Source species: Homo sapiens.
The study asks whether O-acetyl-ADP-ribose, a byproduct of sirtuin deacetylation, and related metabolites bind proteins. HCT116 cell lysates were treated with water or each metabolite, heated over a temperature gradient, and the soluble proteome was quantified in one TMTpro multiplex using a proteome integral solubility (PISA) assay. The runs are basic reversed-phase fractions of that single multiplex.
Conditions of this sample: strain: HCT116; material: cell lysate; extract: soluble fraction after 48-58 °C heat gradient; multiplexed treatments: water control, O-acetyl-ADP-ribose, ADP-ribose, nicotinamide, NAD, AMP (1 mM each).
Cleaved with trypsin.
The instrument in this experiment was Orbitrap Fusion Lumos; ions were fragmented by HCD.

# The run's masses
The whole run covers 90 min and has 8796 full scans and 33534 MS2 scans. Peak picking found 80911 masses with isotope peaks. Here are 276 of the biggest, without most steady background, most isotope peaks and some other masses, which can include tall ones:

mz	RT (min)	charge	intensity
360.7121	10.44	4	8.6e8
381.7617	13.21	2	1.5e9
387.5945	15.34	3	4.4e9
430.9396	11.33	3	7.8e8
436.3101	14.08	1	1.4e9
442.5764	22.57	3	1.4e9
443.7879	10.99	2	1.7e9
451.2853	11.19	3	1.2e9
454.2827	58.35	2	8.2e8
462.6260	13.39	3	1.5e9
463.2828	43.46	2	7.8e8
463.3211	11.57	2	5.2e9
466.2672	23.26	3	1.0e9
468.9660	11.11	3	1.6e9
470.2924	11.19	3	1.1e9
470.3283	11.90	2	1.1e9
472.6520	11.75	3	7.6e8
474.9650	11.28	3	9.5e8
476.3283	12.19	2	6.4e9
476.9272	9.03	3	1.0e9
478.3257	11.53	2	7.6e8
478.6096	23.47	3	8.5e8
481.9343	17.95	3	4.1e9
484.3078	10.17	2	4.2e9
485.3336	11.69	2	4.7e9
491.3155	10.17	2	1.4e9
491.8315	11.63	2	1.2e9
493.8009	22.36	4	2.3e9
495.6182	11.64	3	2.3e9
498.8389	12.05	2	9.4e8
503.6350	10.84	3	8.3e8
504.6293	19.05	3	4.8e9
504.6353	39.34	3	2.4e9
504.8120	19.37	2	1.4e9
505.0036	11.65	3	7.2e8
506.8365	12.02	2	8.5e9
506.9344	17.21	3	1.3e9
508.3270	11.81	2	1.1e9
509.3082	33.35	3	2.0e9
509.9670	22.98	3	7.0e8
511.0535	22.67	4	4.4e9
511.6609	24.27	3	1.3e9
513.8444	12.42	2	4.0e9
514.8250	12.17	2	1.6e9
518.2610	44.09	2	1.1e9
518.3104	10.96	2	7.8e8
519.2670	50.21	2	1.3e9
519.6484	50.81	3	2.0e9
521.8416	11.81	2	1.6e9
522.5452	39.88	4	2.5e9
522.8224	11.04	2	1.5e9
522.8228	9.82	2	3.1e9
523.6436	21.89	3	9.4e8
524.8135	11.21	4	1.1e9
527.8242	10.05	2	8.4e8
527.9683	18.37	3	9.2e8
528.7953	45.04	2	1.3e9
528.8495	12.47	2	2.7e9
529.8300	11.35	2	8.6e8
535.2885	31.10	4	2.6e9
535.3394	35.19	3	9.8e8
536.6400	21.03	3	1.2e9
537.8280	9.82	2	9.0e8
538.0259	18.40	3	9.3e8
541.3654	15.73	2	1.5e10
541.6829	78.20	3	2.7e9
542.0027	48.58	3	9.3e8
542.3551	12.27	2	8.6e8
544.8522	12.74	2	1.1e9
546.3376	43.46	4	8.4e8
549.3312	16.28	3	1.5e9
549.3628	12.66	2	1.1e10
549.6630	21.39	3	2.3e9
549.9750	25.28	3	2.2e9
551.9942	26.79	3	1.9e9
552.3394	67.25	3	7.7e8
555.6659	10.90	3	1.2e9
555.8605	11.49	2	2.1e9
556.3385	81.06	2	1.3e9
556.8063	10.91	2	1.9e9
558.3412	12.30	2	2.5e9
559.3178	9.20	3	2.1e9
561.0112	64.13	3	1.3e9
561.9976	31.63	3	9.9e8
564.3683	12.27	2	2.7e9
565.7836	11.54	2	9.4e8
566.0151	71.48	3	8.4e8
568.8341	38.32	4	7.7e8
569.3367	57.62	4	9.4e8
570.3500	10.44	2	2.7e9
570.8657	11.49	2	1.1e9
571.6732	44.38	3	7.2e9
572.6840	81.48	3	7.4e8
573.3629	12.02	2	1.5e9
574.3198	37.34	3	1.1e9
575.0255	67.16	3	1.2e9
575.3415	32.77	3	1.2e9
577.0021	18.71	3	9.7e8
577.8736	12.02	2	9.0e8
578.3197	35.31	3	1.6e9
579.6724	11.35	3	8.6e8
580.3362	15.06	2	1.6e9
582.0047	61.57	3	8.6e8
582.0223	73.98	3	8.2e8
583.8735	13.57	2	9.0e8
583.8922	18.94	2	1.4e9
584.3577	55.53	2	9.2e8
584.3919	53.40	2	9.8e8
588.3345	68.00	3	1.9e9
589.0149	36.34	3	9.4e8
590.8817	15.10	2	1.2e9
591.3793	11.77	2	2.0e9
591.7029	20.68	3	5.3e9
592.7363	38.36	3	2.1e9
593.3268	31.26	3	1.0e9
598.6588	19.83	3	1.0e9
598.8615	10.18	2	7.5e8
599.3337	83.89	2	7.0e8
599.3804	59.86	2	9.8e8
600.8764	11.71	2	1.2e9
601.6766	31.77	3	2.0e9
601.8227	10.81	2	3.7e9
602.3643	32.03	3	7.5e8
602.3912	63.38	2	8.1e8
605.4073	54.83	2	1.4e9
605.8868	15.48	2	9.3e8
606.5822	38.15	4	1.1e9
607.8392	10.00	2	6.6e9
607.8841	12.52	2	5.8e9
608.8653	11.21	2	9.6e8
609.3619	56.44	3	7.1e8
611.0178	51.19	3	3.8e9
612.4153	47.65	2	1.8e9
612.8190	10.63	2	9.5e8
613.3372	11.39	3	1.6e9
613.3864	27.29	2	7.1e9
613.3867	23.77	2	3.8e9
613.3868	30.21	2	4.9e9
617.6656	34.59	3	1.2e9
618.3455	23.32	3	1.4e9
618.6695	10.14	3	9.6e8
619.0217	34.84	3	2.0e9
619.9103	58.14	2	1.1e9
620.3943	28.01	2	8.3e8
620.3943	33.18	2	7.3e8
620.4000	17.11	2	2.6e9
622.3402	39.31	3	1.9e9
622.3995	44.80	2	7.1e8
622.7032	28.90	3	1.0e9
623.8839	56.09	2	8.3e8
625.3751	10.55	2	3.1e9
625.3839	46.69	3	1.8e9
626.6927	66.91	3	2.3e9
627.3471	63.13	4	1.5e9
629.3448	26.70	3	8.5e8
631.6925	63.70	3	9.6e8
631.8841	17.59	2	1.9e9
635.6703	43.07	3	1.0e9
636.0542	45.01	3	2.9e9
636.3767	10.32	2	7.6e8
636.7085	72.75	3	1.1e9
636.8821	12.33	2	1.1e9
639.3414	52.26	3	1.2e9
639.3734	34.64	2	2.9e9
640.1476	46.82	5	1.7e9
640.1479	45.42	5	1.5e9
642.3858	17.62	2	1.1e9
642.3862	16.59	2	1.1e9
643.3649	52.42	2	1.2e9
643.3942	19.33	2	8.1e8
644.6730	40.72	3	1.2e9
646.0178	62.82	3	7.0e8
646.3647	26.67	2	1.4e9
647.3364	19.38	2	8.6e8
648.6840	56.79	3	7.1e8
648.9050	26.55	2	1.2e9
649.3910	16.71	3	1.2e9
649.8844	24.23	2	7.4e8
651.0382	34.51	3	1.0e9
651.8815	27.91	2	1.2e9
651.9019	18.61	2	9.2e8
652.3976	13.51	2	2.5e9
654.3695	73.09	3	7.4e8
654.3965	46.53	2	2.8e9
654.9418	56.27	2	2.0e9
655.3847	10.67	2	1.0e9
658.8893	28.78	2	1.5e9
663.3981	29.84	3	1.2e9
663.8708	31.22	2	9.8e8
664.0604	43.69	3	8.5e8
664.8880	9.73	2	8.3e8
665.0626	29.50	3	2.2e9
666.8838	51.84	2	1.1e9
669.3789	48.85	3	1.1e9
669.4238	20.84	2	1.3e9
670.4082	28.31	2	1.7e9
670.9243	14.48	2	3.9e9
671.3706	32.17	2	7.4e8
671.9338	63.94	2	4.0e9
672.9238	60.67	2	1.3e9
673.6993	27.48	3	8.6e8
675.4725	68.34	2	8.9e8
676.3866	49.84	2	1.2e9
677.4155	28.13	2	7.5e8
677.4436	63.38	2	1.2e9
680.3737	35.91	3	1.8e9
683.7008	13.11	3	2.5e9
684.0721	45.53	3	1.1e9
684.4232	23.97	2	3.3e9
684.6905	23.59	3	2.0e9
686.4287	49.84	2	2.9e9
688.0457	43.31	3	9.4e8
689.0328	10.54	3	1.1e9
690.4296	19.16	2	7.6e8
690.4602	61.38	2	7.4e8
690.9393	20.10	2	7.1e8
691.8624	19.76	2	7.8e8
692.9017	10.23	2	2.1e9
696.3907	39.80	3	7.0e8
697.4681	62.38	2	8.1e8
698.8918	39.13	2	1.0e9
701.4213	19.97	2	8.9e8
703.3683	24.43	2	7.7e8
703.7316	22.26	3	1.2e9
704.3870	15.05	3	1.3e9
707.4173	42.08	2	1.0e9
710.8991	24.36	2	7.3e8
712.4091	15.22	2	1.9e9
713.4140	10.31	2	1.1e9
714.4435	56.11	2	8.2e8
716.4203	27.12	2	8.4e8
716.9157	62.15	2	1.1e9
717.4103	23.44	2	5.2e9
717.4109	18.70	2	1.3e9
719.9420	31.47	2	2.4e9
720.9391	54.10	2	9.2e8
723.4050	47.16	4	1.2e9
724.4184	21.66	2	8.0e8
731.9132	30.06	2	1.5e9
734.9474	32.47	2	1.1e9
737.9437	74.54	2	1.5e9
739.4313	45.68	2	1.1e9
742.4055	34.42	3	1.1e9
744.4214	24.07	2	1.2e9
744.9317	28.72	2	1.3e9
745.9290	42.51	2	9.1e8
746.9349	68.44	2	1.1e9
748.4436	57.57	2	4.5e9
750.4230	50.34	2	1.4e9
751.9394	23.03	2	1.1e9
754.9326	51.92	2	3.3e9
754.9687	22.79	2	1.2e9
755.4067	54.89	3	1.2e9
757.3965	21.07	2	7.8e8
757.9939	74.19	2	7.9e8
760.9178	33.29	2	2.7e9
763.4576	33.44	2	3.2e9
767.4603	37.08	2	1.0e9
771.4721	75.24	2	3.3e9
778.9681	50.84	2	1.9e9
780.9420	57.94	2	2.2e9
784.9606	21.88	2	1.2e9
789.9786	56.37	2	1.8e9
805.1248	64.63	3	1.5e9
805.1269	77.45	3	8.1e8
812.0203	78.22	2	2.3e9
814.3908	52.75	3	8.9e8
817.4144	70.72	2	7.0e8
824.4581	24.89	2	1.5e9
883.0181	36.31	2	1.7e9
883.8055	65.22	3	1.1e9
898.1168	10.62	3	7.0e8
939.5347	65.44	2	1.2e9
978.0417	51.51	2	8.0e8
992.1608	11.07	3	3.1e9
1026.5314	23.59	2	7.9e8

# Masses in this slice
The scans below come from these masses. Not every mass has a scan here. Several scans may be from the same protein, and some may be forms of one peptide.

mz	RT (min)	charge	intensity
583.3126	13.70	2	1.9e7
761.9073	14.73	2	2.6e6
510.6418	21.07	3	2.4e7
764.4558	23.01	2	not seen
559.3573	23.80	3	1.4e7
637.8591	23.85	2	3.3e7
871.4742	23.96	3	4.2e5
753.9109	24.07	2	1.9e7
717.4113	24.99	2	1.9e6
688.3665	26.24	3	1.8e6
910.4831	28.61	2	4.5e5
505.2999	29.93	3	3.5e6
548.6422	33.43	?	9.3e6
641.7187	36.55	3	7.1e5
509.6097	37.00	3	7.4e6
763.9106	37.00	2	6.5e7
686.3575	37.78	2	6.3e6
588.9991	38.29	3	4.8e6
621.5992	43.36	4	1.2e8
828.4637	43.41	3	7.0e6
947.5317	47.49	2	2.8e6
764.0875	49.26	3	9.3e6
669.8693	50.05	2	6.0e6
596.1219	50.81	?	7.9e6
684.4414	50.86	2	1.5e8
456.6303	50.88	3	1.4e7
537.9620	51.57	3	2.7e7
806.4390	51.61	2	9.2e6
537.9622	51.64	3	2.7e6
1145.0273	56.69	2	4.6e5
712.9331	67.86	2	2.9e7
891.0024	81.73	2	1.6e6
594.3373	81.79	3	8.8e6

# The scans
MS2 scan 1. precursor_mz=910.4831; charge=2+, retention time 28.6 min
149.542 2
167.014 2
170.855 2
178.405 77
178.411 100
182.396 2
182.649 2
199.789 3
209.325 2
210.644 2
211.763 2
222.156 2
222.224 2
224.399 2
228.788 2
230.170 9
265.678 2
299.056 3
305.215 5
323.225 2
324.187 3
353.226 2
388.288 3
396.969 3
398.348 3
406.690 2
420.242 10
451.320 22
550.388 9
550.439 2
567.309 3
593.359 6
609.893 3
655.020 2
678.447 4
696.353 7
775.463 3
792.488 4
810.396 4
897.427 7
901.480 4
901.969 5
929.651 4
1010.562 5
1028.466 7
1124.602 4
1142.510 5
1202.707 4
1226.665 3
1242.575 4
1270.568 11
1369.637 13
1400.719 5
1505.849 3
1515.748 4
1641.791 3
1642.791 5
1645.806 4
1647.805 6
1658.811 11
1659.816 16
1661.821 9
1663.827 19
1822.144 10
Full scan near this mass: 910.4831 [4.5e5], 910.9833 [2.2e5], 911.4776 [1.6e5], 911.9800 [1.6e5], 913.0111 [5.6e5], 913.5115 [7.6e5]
Candidates:
1) [TMTpro]-DFENSMNQVK[TMTpro] (confidence 99%)
Assigned peaks:
intact tag 305.215
b1 420.242
y1 451.320
y2 550.388
b2 567.309
y3 678.447
b3 696.353
y4-NH3 775.463
y4 792.488
b4 810.396
b5 897.427
precursor-H2O(2+) 901.480
precursor-NH3(2+) 901.969
y6 1010.562
b6 1028.466
y7 1124.602
b7 1142.510
a8 1242.575
b8 1270.568
b9 1369.637
y9 1400.719

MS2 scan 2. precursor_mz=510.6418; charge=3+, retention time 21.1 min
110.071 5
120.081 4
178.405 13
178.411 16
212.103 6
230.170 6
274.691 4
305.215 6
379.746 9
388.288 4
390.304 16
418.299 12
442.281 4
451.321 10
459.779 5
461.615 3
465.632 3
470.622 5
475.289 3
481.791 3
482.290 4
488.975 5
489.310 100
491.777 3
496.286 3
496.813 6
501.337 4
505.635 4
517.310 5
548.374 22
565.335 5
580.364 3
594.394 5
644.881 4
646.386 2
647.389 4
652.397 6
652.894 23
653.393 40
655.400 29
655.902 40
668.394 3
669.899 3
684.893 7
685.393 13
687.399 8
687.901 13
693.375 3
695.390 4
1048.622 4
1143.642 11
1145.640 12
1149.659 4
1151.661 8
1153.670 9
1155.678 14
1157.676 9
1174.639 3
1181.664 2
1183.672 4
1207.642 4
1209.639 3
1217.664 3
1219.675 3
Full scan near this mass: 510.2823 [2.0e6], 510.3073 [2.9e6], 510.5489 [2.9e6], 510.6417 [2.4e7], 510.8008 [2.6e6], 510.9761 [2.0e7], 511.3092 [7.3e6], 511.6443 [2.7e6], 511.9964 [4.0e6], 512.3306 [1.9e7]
Candidates:
1) [TMTpro]-IM[Oxidation]FNRPK[TMTpro] (confidence 90%)
Assigned peaks:
imm(F) 120.081
y2(2+) 274.691
intact tag 305.215
a1 390.304
b1 418.299
y1 451.321
precursor-CH4SO(3+) 489.310
b5(2+) 491.777
b2-CH4SO 501.337
y2 548.374
b2 565.335
y6-CH4SO 1048.622

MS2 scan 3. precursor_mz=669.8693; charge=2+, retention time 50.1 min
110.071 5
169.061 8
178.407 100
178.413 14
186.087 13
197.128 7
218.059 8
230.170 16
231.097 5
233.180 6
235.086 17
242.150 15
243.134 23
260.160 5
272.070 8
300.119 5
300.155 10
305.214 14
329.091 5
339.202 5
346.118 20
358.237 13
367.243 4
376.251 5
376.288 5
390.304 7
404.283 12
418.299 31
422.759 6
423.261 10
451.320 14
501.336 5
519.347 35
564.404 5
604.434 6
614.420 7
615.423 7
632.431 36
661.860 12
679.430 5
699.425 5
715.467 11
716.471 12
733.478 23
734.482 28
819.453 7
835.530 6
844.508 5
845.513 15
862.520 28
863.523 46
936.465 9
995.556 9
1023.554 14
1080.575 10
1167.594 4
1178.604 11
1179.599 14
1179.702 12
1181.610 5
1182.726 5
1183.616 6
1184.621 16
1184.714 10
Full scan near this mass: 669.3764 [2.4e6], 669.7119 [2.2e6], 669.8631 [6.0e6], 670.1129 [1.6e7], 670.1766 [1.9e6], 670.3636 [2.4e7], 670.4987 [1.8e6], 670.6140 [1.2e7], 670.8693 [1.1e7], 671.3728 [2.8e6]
Candidates:
1) [TMTpro]-ITITEC[Carbamidomethyl]GQI (confidence 99%)
Assigned peaks:
y2-H2O 242.150
y2-NH3 243.134
y2 260.160
y3-NH3 300.155
intact tag 305.214
int C[Carbamidomethyl]GQ 346.118
a1 390.304
b1 418.299
b2-H2O 501.336
b2 519.347
a3 604.434
b3-H2O 614.420
b3 632.431
b4-H2O 715.467
b4 733.478
b5-H2O 844.508
b5 862.520

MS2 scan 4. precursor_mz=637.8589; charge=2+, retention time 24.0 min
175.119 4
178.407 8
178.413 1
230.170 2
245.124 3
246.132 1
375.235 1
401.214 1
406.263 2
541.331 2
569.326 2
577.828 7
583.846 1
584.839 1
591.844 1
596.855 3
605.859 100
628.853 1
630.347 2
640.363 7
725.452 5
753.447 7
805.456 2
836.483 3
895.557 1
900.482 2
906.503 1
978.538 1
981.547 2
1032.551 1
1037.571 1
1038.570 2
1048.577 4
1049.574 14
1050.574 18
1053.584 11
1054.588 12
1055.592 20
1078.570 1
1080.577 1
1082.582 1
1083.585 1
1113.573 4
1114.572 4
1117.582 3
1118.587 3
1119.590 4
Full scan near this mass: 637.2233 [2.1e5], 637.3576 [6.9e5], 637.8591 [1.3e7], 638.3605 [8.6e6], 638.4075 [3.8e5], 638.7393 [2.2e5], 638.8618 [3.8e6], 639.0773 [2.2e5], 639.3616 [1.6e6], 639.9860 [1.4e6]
Candidates:
1) [TMTpro]-TYAIM[Oxidation]ISR (confidence 80%)
2) something else (confidence 20%)
Assigned peaks:
y1 175.119
y2-NH3 245.124
y3 375.235
b1 406.263
a2 541.331
b2 569.326
precursor-CH4SO(2+) 605.859
precursor-H2O(2+) 628.853
b3 640.363
a4 725.452
b4 753.447
y7-CH4SO 805.456
b5-CH4SO 836.483
b5 900.482
b7-H2O 1082.582
b7-H2O 13C 1083.585

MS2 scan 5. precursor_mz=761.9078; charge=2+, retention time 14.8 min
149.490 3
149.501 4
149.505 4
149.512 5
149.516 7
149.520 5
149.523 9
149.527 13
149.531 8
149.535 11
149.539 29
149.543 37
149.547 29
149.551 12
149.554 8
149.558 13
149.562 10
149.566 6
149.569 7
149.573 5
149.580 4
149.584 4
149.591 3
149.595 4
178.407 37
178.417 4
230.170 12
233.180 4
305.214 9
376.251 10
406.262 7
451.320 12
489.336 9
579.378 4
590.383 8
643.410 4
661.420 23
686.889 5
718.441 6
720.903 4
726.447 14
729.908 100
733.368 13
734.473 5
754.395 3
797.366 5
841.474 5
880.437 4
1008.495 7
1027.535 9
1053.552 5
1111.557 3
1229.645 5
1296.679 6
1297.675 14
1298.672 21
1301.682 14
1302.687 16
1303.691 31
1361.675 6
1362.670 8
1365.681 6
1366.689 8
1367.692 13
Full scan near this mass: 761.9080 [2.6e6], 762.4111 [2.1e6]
Candidates:
1) [TMTpro]-TM[Oxidation]EDFQK[TMTpro] (confidence 85%)
2) something else (confidence 15%)
Assigned peaks:
intact tag 305.214
b1 406.262
y1 451.320
y2 579.378
y3 726.447
precursor-CH4SO(2+) 729.908
b4-CH4SO 733.368
b4 797.366
y4 841.474
b5-CH4SO 880.437
b6-CH4SO 1008.495
y6-CH4SO 1053.552

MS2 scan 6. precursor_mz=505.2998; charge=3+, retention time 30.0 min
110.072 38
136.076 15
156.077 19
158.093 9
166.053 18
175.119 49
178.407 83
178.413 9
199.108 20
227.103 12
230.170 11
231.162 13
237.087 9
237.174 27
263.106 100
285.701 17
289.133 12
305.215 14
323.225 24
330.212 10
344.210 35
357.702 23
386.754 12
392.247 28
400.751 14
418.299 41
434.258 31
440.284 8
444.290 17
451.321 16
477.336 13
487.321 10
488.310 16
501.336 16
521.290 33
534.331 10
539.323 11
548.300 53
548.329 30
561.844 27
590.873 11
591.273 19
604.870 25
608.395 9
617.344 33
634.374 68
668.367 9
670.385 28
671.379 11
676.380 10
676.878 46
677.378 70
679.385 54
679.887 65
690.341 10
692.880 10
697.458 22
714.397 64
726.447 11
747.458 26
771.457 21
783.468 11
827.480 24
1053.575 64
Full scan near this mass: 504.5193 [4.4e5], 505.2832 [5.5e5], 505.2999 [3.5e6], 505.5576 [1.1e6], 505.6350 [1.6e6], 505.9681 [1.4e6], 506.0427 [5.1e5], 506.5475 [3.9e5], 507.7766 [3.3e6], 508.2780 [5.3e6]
Candidates:
1) [TMTpro]-RPELPPTLMR (confidence 99%)
Assigned peaks:
y1-NH3 158.093
y1 175.119
b1(2+) 231.162
y2-NH3 289.133
intact tag 305.215
b3(2+) 344.210
y6(2+) 357.702
b4(2+) 400.751
b7-H2O(2+) 539.323
b7(2+) 548.329
b8(2+) 604.870
y5 617.344
b9(2+) 670.385
y6 714.397
b4-NH3 783.468
y7 827.480
y9 1053.575

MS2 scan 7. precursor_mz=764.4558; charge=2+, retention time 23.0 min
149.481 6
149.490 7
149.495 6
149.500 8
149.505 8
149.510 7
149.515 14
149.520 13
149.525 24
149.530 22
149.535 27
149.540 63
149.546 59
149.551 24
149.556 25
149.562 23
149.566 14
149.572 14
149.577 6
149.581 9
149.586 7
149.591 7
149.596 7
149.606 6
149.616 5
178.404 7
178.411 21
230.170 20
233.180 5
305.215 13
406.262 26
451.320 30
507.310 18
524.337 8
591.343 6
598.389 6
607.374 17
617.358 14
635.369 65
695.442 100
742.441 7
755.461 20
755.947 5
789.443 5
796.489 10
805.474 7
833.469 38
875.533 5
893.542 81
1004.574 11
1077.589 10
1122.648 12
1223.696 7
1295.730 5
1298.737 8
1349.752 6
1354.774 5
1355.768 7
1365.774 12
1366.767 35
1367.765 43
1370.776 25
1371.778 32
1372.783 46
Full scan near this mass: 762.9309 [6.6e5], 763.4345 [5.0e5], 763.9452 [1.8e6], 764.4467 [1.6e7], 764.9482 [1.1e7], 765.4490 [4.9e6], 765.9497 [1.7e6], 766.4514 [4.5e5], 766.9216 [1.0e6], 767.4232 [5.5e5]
Candidates:
1) [TMTpro]-TTQPTPFK[TMTpro] (confidence 99%)
Assigned peaks:
intact tag 305.215
b1 406.262
y1 451.320
b2 507.310
y2 598.389
a3 607.374
b3-H2O 617.358
b3 635.369
y3 695.442
precursor-NH3(2+) 755.947
y4 796.489
a5 805.474
b5 833.469
y5-H2O 875.533
y5 893.542
y6-NH3 1004.574
b7 1077.589
y7 1122.648

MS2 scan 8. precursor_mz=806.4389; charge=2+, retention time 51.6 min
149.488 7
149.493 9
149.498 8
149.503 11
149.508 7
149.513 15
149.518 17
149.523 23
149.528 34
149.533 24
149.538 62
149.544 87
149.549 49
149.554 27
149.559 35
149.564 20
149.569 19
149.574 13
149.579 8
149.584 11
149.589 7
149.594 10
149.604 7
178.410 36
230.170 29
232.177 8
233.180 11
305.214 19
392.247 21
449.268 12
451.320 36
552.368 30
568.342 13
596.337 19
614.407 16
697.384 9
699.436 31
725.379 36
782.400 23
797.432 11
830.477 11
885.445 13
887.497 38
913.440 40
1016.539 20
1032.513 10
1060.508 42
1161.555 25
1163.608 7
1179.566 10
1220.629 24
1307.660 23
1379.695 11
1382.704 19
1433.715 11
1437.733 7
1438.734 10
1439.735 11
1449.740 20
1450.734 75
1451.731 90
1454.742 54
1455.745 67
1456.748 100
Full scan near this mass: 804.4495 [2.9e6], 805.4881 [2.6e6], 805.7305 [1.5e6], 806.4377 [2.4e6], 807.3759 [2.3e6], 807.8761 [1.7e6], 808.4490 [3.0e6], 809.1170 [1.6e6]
Candidates:
1) [TMTpro]-SGFEGMFTK[TMTpro] (confidence 99%)
Assigned peaks:
intact tag 305.214
b1 392.247
b2 449.268
y1 451.320
y2 552.368
a3 568.342
b3 596.337
a4 697.384
y3 699.436
b4 725.379
b5 782.400
precursor-H2O(2+) 797.432
y4 830.477
a6 885.445
y5 887.497
b6 913.440
y6 1016.539
a7 1032.513
b7 1060.508
b8 1161.555
y7 1163.608
y8 1220.629

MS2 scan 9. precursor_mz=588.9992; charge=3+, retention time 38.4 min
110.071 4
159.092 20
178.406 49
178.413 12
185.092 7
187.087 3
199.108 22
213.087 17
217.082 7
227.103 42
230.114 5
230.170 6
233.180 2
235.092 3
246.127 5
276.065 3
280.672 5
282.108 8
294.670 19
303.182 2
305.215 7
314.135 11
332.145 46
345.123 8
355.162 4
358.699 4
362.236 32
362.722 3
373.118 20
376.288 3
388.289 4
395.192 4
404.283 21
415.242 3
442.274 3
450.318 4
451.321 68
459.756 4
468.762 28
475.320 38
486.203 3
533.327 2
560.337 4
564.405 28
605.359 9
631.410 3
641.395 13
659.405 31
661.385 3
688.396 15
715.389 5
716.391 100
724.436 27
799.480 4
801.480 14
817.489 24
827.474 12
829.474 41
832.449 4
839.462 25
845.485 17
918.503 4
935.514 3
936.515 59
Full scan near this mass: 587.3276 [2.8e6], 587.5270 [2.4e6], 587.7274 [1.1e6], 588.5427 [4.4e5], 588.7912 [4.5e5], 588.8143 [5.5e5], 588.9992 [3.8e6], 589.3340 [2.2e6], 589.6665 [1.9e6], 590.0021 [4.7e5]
Candidates:
1) [TMTpro]-GPEQLPDC[Carbamidomethyl]LK[TMTpro] (confidence 99%)
Assigned peaks:
int PD-CO 185.092
int PE-CO 199.108
int PD 213.087
int PE 227.103
int DC[Carbamidomethyl] 276.065
intact tag 305.215
int PEQ 355.162
b1 362.236
y3(2+) 362.722
int PDC[Carbamidomethyl] 373.118
y1 451.321
y5-H2O(2+) 459.756
y5(2+) 468.762
int LPDC[Carbamidomethyl] 486.203
a3 560.337
y2 564.405
a4 688.396
b4 716.391
y3 724.436
a5 801.480
b5 829.474
y4 839.462
y5-H2O 918.503
y5 936.515

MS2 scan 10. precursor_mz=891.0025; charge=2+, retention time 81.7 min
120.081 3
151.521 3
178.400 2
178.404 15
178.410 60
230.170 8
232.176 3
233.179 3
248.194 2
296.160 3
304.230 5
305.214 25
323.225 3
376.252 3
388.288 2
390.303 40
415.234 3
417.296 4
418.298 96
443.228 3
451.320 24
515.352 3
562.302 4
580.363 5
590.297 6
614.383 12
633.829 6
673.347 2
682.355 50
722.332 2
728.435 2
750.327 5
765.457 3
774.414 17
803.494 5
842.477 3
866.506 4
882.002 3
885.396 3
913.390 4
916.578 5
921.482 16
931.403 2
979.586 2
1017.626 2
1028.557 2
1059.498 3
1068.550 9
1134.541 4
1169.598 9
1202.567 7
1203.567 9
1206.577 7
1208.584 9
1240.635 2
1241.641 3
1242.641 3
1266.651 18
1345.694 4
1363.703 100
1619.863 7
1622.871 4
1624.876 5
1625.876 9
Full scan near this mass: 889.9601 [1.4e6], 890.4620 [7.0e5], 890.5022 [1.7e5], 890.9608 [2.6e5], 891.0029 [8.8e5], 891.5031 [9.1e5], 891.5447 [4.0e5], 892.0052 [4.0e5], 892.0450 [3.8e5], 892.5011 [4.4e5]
Candidates:
1) [TMTpro]-LPPTFFC[Carbamidomethyl]YK[TMTpro] (confidence 99%)
Assigned peaks:
imm(F) 120.081
int PPT 296.160
intact tag 305.214
a1 390.303
b1 418.298
int PPTF 443.228
y1 451.320
b2 515.352
int PPTFF 590.297
y2 614.383
y7(2+) 633.829
y8-H2O(2+) 673.347
y8(2+) 682.355
int PPTFFC[Carbamidomethyl] 750.327
y3 774.414
precursor-H2O(2+) 882.002
y4 921.482
y5 1068.550
y6 1169.598
y7 1266.651
y8-H2O 1345.694
y8 1363.703

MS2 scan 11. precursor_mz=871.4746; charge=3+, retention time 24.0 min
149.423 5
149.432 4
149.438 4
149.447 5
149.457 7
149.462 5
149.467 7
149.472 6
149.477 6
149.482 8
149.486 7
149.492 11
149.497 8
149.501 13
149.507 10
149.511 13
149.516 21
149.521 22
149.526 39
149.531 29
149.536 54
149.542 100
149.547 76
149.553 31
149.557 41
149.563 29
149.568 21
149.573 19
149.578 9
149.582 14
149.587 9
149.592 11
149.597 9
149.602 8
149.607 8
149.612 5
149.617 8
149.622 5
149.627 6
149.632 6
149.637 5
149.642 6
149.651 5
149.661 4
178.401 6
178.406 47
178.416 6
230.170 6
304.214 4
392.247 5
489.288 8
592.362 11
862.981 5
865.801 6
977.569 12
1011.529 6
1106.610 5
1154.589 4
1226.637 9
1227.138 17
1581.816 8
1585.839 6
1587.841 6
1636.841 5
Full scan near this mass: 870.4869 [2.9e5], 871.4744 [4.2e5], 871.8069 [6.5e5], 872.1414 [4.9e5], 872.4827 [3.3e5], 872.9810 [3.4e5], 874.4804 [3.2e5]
Candidates:
1) [TMTpro]-SLSPSLESSSQVEPGTDRK[TMTpro] (confidence 45%)
2) something else (confidence 55%)
Assigned peaks:
y2(2+) 304.214
b1 392.247
y6(2+) 489.288
b3 592.362
precursor-NH3(3+) 865.801
y6 977.569
y7 1106.610

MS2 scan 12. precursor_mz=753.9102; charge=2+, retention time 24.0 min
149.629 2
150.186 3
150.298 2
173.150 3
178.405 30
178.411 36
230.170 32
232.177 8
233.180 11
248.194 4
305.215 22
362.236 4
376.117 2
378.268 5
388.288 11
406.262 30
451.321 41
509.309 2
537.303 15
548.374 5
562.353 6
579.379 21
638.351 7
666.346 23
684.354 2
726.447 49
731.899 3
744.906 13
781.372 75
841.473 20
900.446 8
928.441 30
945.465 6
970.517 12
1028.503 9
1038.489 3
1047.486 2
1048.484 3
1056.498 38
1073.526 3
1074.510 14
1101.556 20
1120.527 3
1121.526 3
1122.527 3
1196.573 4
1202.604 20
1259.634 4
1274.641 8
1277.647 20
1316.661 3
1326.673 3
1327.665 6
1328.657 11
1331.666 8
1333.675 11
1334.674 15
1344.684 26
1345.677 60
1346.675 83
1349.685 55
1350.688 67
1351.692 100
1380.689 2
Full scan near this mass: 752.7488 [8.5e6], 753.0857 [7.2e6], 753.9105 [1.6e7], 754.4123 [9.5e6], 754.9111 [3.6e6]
Compared with scan 5, this peptide measures about 16.00 Da lighter. The peaks in common include scan 5's b1, y1, y2, y3 and y4. Moved by the same mass: that scan's b4 to 781.372.
Candidates:
1) [TMTpro]-TMEDFQK[TMTpro] (confidence 99%)
Assigned peaks:
intact tag 305.215
int MED 376.117
a1 378.268
b1 406.262
y1 451.321
a2 509.309
b2 537.303
y2-NH3 562.353
y2 579.379
a3 638.351
b3 666.346
y3 726.447
precursor-H2O(2+) 744.906
b4 781.372
y4 841.473
a5 900.446
b5 928.441
y5 970.517
a6 1028.503
b6-H2O 1038.489
b6 1056.498
y6 1101.556

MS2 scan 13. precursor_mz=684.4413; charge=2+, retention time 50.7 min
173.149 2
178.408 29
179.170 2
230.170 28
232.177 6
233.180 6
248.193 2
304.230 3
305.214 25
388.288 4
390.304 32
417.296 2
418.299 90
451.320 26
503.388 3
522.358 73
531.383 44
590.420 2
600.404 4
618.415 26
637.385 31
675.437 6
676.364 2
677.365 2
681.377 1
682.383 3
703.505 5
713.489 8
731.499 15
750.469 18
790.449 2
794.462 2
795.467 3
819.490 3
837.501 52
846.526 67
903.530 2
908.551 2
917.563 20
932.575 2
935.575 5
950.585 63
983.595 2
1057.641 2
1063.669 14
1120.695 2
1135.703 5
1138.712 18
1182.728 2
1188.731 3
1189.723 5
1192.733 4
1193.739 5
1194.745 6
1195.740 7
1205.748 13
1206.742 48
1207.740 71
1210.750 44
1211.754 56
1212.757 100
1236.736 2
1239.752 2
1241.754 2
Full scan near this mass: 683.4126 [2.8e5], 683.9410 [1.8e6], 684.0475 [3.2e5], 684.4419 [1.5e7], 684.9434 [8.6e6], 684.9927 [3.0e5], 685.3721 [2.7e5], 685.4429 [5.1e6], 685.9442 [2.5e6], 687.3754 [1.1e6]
Candidates:
1) [TMTpro]-IISLDAK[TMTpro] (confidence 99%)
Assigned peaks:
intact tag 305.214
a1 390.304
b1 418.299
y1 451.320
a2 503.388
y2 522.358
b2 531.383
a3 590.420
b3-H2O 600.404
b3 618.415
y3 637.385
precursor-H2O(2+) 675.437
a4 703.505
b4-H2O 713.489
b4 731.499
y4 750.469
y5-H2O 819.490
y5 837.501
b5 846.526
b6 917.563
y6-H2O 932.575
y6 950.585

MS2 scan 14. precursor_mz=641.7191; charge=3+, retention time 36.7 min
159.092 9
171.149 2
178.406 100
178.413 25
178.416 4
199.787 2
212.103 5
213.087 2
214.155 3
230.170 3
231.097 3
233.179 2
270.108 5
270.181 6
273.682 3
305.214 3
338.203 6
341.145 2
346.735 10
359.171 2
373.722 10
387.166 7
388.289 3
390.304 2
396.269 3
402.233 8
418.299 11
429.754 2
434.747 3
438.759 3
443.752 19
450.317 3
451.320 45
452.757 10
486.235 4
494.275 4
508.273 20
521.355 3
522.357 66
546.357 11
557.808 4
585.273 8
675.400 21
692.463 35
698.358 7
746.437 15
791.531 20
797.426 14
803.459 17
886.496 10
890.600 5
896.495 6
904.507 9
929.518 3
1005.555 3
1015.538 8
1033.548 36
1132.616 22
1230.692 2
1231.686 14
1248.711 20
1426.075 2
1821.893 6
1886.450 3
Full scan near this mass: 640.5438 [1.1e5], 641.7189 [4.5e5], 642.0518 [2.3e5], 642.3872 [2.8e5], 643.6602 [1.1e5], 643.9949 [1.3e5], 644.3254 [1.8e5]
Candidates:
1) [TMTpro]-IQEAGTEVVK[Acetyl]AK[TMTpro] (confidence 90%)
Assigned peaks:
int TE-H2O 213.087
int TE 231.097
int VK[Acetyl] 270.181
intact tag 305.214
y3(2+) 346.735
a1 390.304
y4(2+) 396.269
b1 418.299
y1 451.320
y2 522.357
b2 546.357
b3 675.400
y3 692.463
b4 746.437
y4 791.531
b5 803.459
b6-H2O 886.496
y5 890.600
b6 904.507
a7 1005.555
b7-H2O 1015.538
b7 1033.548
b8 1132.616
b9 1231.686

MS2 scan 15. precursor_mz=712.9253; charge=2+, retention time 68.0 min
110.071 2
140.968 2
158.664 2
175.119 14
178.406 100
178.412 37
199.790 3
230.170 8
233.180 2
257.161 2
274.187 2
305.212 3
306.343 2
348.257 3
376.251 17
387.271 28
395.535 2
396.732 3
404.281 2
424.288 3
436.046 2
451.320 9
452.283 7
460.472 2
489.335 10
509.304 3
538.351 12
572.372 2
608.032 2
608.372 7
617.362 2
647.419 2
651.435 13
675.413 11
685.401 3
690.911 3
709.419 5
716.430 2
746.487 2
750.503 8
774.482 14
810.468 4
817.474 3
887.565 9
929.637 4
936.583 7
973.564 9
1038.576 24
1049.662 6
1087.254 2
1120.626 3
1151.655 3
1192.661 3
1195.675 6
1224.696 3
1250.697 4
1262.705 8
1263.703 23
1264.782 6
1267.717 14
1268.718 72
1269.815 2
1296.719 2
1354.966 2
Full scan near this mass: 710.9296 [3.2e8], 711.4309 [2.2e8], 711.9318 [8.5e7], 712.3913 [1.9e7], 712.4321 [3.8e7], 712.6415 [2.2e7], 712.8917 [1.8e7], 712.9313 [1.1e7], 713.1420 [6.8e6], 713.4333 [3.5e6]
Candidates:
1) [TMTpro]-FGVTTLDIVR (confidence 99%)
Assigned peaks:
y1 175.119
y2-NH3 257.161
y2 274.187
intact tag 305.212
y3 387.271
a1 424.288
b1 452.283
b2 509.304
b3 608.372
b4 709.419
y6 716.430
b5 810.468
y7 817.474
y9 973.564
b7 1038.576
b8 1151.655

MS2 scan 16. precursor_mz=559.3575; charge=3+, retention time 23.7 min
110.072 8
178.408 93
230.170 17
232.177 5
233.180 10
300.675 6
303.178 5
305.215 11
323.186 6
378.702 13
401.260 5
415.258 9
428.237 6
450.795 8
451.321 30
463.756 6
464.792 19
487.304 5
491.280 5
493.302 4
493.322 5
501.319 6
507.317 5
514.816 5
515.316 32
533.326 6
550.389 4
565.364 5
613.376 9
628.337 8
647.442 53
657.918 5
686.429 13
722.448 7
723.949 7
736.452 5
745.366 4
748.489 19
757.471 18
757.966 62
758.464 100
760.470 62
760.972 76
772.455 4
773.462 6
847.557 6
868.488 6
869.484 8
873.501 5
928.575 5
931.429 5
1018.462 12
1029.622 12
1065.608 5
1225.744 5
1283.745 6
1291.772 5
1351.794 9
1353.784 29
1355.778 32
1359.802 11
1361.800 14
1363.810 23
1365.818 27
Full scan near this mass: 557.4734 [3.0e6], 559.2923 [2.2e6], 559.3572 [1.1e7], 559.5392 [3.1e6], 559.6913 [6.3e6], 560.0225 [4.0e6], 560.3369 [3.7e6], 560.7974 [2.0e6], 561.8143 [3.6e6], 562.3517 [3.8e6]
Candidates: no reliable match

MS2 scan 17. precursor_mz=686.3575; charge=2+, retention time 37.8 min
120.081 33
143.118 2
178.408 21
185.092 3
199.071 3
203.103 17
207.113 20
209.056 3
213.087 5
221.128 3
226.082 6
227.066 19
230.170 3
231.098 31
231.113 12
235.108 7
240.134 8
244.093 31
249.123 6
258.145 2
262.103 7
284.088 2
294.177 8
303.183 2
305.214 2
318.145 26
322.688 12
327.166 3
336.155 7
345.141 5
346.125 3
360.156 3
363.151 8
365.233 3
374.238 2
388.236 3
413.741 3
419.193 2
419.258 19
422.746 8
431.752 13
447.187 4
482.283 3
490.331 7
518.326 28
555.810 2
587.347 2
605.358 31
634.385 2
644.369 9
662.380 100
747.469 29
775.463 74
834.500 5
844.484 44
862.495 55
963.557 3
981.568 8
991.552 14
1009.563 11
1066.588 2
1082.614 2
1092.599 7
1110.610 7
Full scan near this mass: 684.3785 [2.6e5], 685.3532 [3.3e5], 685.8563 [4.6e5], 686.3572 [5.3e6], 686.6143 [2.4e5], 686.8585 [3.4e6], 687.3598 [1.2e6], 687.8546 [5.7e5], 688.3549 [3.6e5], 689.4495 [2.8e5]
Candidates:
1) [TMTpro]-NVSGISFTEN (confidence 99%)
Assigned peaks:
imm(F) 120.081
int TE-CO 203.103
int SF-CO 207.113
int TE-H2O 213.087
int FT-CO 221.128
int TE 231.098
int FT-H2O 231.113
int SF 235.108
int SGI-H2O 240.134
y2-H2O 244.093
int FT 249.123
int SGI 258.145
y2 262.103
intact tag 305.214
int SFT-H2O 318.145
int SFT 336.155
y3-H2O 345.141
y3-NH3 346.125
y3 363.151
b1 419.258
a2 490.331
b2 518.326
b3-H2O 587.347
b3 605.358
a4 634.385
b4-H2O 644.369
b4 662.380
a5 747.469
b5 775.463
a6 834.500
b6-H2O 844.484
b6 862.495
a7 981.568
b7-H2O 991.552
b7 1009.563
a8 1082.614
b8-H2O 1092.599
b8 1110.610

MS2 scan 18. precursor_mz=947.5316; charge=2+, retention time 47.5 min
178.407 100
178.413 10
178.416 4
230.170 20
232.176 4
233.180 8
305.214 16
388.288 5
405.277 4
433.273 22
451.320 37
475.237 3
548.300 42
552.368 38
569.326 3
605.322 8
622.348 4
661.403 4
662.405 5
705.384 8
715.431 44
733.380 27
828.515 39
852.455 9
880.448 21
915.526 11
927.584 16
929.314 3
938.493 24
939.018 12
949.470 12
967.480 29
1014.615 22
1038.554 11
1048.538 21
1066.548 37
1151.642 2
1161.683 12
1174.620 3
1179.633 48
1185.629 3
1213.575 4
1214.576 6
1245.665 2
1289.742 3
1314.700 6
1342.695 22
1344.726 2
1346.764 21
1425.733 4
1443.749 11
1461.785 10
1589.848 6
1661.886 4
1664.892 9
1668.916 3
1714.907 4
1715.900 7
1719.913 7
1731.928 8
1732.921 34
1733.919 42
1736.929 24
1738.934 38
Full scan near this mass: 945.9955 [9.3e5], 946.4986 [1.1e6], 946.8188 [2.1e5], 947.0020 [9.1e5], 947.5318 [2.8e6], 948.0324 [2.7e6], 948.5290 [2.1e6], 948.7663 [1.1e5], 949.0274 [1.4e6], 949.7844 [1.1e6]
Candidates: unknown

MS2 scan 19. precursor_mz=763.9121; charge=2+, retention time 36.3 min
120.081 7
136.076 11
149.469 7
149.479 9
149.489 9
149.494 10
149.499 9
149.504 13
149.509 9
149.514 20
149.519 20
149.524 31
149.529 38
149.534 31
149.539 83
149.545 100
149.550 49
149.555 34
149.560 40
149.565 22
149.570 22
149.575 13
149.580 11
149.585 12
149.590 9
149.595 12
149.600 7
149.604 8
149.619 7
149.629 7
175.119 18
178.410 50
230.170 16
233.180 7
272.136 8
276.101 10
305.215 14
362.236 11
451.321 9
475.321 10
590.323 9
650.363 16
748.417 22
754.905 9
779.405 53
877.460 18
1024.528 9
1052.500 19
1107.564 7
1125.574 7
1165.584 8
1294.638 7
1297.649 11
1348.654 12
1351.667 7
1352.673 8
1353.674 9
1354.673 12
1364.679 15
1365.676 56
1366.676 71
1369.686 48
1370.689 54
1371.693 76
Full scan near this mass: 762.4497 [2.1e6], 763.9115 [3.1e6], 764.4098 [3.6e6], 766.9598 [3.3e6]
Candidates:
1) [TMTpro]-GIGTDEFTLNR (confidence 99%)
Assigned peaks:
imm(F) 120.081
y1 175.119
y2-NH3 272.136
intact tag 305.215
b1 362.236
b2 475.321
y5 650.363
b5 748.417
precursor-H2O(2+) 754.905
y6 779.405
b6 877.460
b7 1024.528
y9 1052.500
b8-H2O 1107.564
b8 1125.574
y10 1165.584

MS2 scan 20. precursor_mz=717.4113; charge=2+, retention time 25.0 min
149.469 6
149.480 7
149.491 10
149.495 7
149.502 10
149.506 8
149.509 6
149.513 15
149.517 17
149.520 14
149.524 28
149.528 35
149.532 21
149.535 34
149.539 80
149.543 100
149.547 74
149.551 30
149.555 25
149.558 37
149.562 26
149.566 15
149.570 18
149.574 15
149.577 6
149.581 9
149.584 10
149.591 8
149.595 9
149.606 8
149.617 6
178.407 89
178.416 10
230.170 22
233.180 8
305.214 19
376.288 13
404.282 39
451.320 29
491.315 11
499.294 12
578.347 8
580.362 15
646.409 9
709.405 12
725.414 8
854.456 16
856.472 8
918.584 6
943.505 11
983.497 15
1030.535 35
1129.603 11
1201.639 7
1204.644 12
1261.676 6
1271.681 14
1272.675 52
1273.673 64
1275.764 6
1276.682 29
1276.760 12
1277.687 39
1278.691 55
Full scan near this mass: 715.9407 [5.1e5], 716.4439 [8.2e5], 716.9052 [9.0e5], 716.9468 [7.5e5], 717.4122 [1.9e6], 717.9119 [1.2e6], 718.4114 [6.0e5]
Candidates:
1) [TMTpro]-VSSFEEK[TMTpro] (confidence 99%)
Assigned peaks:
intact tag 305.214
a1 376.288
b1 404.282
y1 451.320
b2 491.315
b3 578.347
y2 580.362
y3 709.405
b4 725.414
b5 854.456
y4 856.472
y5 943.505
b6 983.497
y6 1030.535

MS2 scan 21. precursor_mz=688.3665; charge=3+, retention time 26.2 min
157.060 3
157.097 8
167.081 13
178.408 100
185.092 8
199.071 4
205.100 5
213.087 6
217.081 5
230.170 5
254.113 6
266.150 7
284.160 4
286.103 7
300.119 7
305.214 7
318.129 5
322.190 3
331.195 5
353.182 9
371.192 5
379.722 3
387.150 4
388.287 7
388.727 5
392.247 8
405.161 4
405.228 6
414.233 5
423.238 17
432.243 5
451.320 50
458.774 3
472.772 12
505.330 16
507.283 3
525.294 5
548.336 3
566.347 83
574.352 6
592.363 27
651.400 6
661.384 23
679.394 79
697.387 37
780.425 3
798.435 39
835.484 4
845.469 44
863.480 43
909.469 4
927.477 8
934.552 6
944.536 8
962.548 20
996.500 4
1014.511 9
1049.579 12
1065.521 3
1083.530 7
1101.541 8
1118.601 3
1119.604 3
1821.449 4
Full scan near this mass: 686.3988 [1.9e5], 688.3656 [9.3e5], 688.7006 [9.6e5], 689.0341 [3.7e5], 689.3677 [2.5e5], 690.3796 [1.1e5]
Candidates:
1) [TMTpro]-SISSPSVSSETMDK[TMTpro] (confidence 99%)
Assigned peaks:
int SP-CO 157.097
int SP-H2O 167.081
int SP 185.092
int SE-H2O 199.071
int SE 217.081
int PSV-H2O 266.150
int PSV 284.160
int SET-H2O 300.119
intact tag 305.214
int SET 318.129
int SPSV 371.192
b1 392.247
int SSET 405.161
y1 451.320
b2 505.330
y2-H2O 548.336
y2 566.347
b3-H2O 574.352
b3 592.363
a4 651.400
b4-H2O 661.384
b4 679.394
y3 697.387
y4-H2O 780.425
y4 798.435
a6 835.484
b6-H2O 845.469
b6 863.480
y5-H2O 909.469
y5 927.477
a7 934.552
b7-H2O 944.536
b7 962.548
y6-H2O 996.500
y6 1014.511
b8 1049.579
y7-H2O 1083.530
y7 1101.541
b9-H2O 1118.601
b9-H2O 13C 1119.604

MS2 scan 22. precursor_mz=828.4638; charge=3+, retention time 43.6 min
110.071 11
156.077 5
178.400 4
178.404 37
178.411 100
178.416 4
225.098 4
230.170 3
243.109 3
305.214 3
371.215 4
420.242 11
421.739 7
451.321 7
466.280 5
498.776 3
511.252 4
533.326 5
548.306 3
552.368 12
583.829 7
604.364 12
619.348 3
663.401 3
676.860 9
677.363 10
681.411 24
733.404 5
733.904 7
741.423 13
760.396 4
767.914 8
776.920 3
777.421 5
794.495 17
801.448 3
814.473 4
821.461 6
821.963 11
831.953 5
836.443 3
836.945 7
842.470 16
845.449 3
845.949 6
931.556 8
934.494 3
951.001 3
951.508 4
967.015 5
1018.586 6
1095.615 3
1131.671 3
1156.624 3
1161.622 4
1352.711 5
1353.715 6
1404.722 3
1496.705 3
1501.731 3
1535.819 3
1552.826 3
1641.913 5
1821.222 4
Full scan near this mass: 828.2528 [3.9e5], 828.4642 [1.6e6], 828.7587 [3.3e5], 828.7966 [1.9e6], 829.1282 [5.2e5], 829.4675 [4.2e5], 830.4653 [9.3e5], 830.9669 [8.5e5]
Candidates:
1) [TMTpro]-DIAHTPGVAADLSHIETK[TMTpro] (confidence 99%)
Assigned peaks:
imm(H) 110.071
int SH 225.098
intact tag 305.214
b4(2+) 371.215
b1 420.242
b5(2+) 421.739
y1 451.321
y5(2+) 466.280
b7(2+) 498.776
int PGVAAD 511.252
b2 533.326
b8(2+) 548.306
y2 552.368
b9(2+) 583.829
b3 604.364
b10(2+) 619.348
y3-H2O 663.401
b11(2+) 676.860
b11(2+) 13C 677.363
y3 681.411
b12(2+) 733.404
b12(2+) 13C 733.904
b4 741.423
b13-H2O(2+) 767.914
b13(2+) 776.920
b13(2+) 13C 777.421
y4 794.495
a5 814.473
y13(2+) 821.461
y13(2+) 13C 821.963
b14-H2O(2+) 836.443
b5 842.470
b14(2+) 845.449
y5 931.556
y6 1018.586
b8 1095.615
y7 1131.671
b11 1352.711
b11 13C 1353.715
b13 1552.826
y13 1641.913

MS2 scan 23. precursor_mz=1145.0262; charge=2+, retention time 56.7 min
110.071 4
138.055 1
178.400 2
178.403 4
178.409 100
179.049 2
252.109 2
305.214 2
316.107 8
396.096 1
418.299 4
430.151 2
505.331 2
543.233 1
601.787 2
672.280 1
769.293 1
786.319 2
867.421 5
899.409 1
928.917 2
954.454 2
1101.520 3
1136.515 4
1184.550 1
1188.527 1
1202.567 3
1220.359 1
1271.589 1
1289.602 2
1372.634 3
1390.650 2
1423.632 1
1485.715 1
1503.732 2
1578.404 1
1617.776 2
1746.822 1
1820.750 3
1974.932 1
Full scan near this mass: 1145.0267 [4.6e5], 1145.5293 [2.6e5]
Candidates:
1) [TMTpro]-LSSC[Carbamidomethyl]DSFTSTINELNHC[Carbamidomethyl] (confidence 99%)
Assigned peaks:
imm(H) 110.071
y1 179.049
intact tag 305.214
y2 316.107
b1 418.299
y3 430.151
b2 505.331
y4 543.233
y5 672.280
y6-NH3 769.293
y6 786.319
b5 867.421
y7 899.409
b6 954.454
b7 1101.520
precursor-NH3(2+) 1136.515
b8-H2O 1184.550
y10 1188.527
b8 1202.567
b9-H2O 1271.589
b9 1289.602
b10-H2O 1372.634
b10 1390.650
b11-H2O 1485.715
b11 1503.732
b12 1617.776
b13 1746.822

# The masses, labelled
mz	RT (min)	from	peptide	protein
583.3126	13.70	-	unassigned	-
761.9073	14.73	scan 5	[TMTpro]-TM[Oxidation]EDFQK[TMTpro]	EPRS1
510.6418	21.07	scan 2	[TMTpro]-IM[Oxidation]FNRPK[TMTpro]	ECI2
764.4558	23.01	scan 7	[TMTpro]-TTQPTPFK[TMTpro]	RANBP2
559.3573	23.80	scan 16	unassigned	-
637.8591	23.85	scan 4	[TMTpro]-TYAIM[Oxidation]ISR (uncertain)	SCRN1, if the peptide is right
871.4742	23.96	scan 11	[TMTpro]-SLSPSLESSSQVEPGTDRK[TMTpro] (only a guess)	ECI2, if the peptide is right
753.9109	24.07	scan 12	[TMTpro]-TMEDFQK[TMTpro]	EPRS1
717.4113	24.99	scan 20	[TMTpro]-VSSFEEK[TMTpro]	MDH2
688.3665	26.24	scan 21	[TMTpro]-SISSPSVSSETMDK[TMTpro]	RANBP2
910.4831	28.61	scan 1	[TMTpro]-DFENSMNQVK[TMTpro]	ECI2
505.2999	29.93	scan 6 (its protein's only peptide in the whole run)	[TMTpro]-RPELPPTLMR	SLC4A1AP (rests on one peptide)
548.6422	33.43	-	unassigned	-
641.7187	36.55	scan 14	[TMTpro]-IQEAGTEVVK[Acetyl]AK[TMTpro]	MDH2
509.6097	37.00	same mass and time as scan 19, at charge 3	[TMTpro]-GIGTDEFTLNR	ANXA3
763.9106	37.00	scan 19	[TMTpro]-GIGTDEFTLNR	ANXA3
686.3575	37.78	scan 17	[TMTpro]-NVSGISFTEN	RANBP2
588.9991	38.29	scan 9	[TMTpro]-GPEQLPDC[Carbamidomethyl]LK[TMTpro]	MDH2
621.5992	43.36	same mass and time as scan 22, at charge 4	[TMTpro]-DIAHTPGVAADLSHIETK[TMTpro]	MDH2
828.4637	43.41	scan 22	[TMTpro]-DIAHTPGVAADLSHIETK[TMTpro]	MDH2
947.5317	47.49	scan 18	unassigned	-
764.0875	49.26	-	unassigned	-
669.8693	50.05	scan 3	[TMTpro]-ITITEC[Carbamidomethyl]GQI	RANBP2
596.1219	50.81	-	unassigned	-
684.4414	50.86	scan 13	[TMTpro]-IISLDAK[TMTpro]	EPRS1
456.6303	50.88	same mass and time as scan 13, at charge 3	[TMTpro]-IISLDAK[TMTpro]	EPRS1
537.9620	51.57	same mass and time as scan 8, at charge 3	[TMTpro]-SGFEGMFTK[TMTpro]	RANBP2
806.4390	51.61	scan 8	[TMTpro]-SGFEGMFTK[TMTpro]	RANBP2
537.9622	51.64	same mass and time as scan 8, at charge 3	[TMTpro]-SGFEGMFTK[TMTpro]	RANBP2
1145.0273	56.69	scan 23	[TMTpro]-LSSC[Carbamidomethyl]DSFTSTINELNHC[Carbamidomethyl]	EPRS1
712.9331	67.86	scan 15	[TMTpro]-FGVTTLDIVR	MDH2
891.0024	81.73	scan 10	[TMTpro]-LPPTFFC[Carbamidomethyl]YK[TMTpro]	RANBP2
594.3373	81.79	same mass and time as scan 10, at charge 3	[TMTpro]-LPPTFFC[Carbamidomethyl]YK[TMTpro]	RANBP2

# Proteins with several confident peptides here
- Scans 1 and 2: 2 peptides of Enoyl-CoA delta isomerase 2 (ECI2, O75521). These scans cover residues 42-51 and 153-159 of its 394 residues. Scan 11 may belong here too.
- Scans 3, 7, 8, 10, 17 and 21: 6 peptides of E3 SUMO-protein ligase RanBP2 (RANBP2, P49792). These scans cover residues 1025-1032, 1105-1114, 1597-1605, 2653-2661, 2802-2815 and 3216-3224 of its 3224 residues.
- Scans 5, 12, 13 and 23: 3 peptides of Bifunctional glutamate/proline--tRNA ligase (EPRS1, P07814). These scans cover residues 89-105, 587-593 and 1429-1435 of its 1512 residues.
- Scans 9, 14, 15, 20 and 22: 5 peptides of Malate dehydrogenase, mitochondrial (MDH2, P40926). These scans cover residues 57-74, 82-91, 167-176, 230-241 and 308-314 of its 338 residues.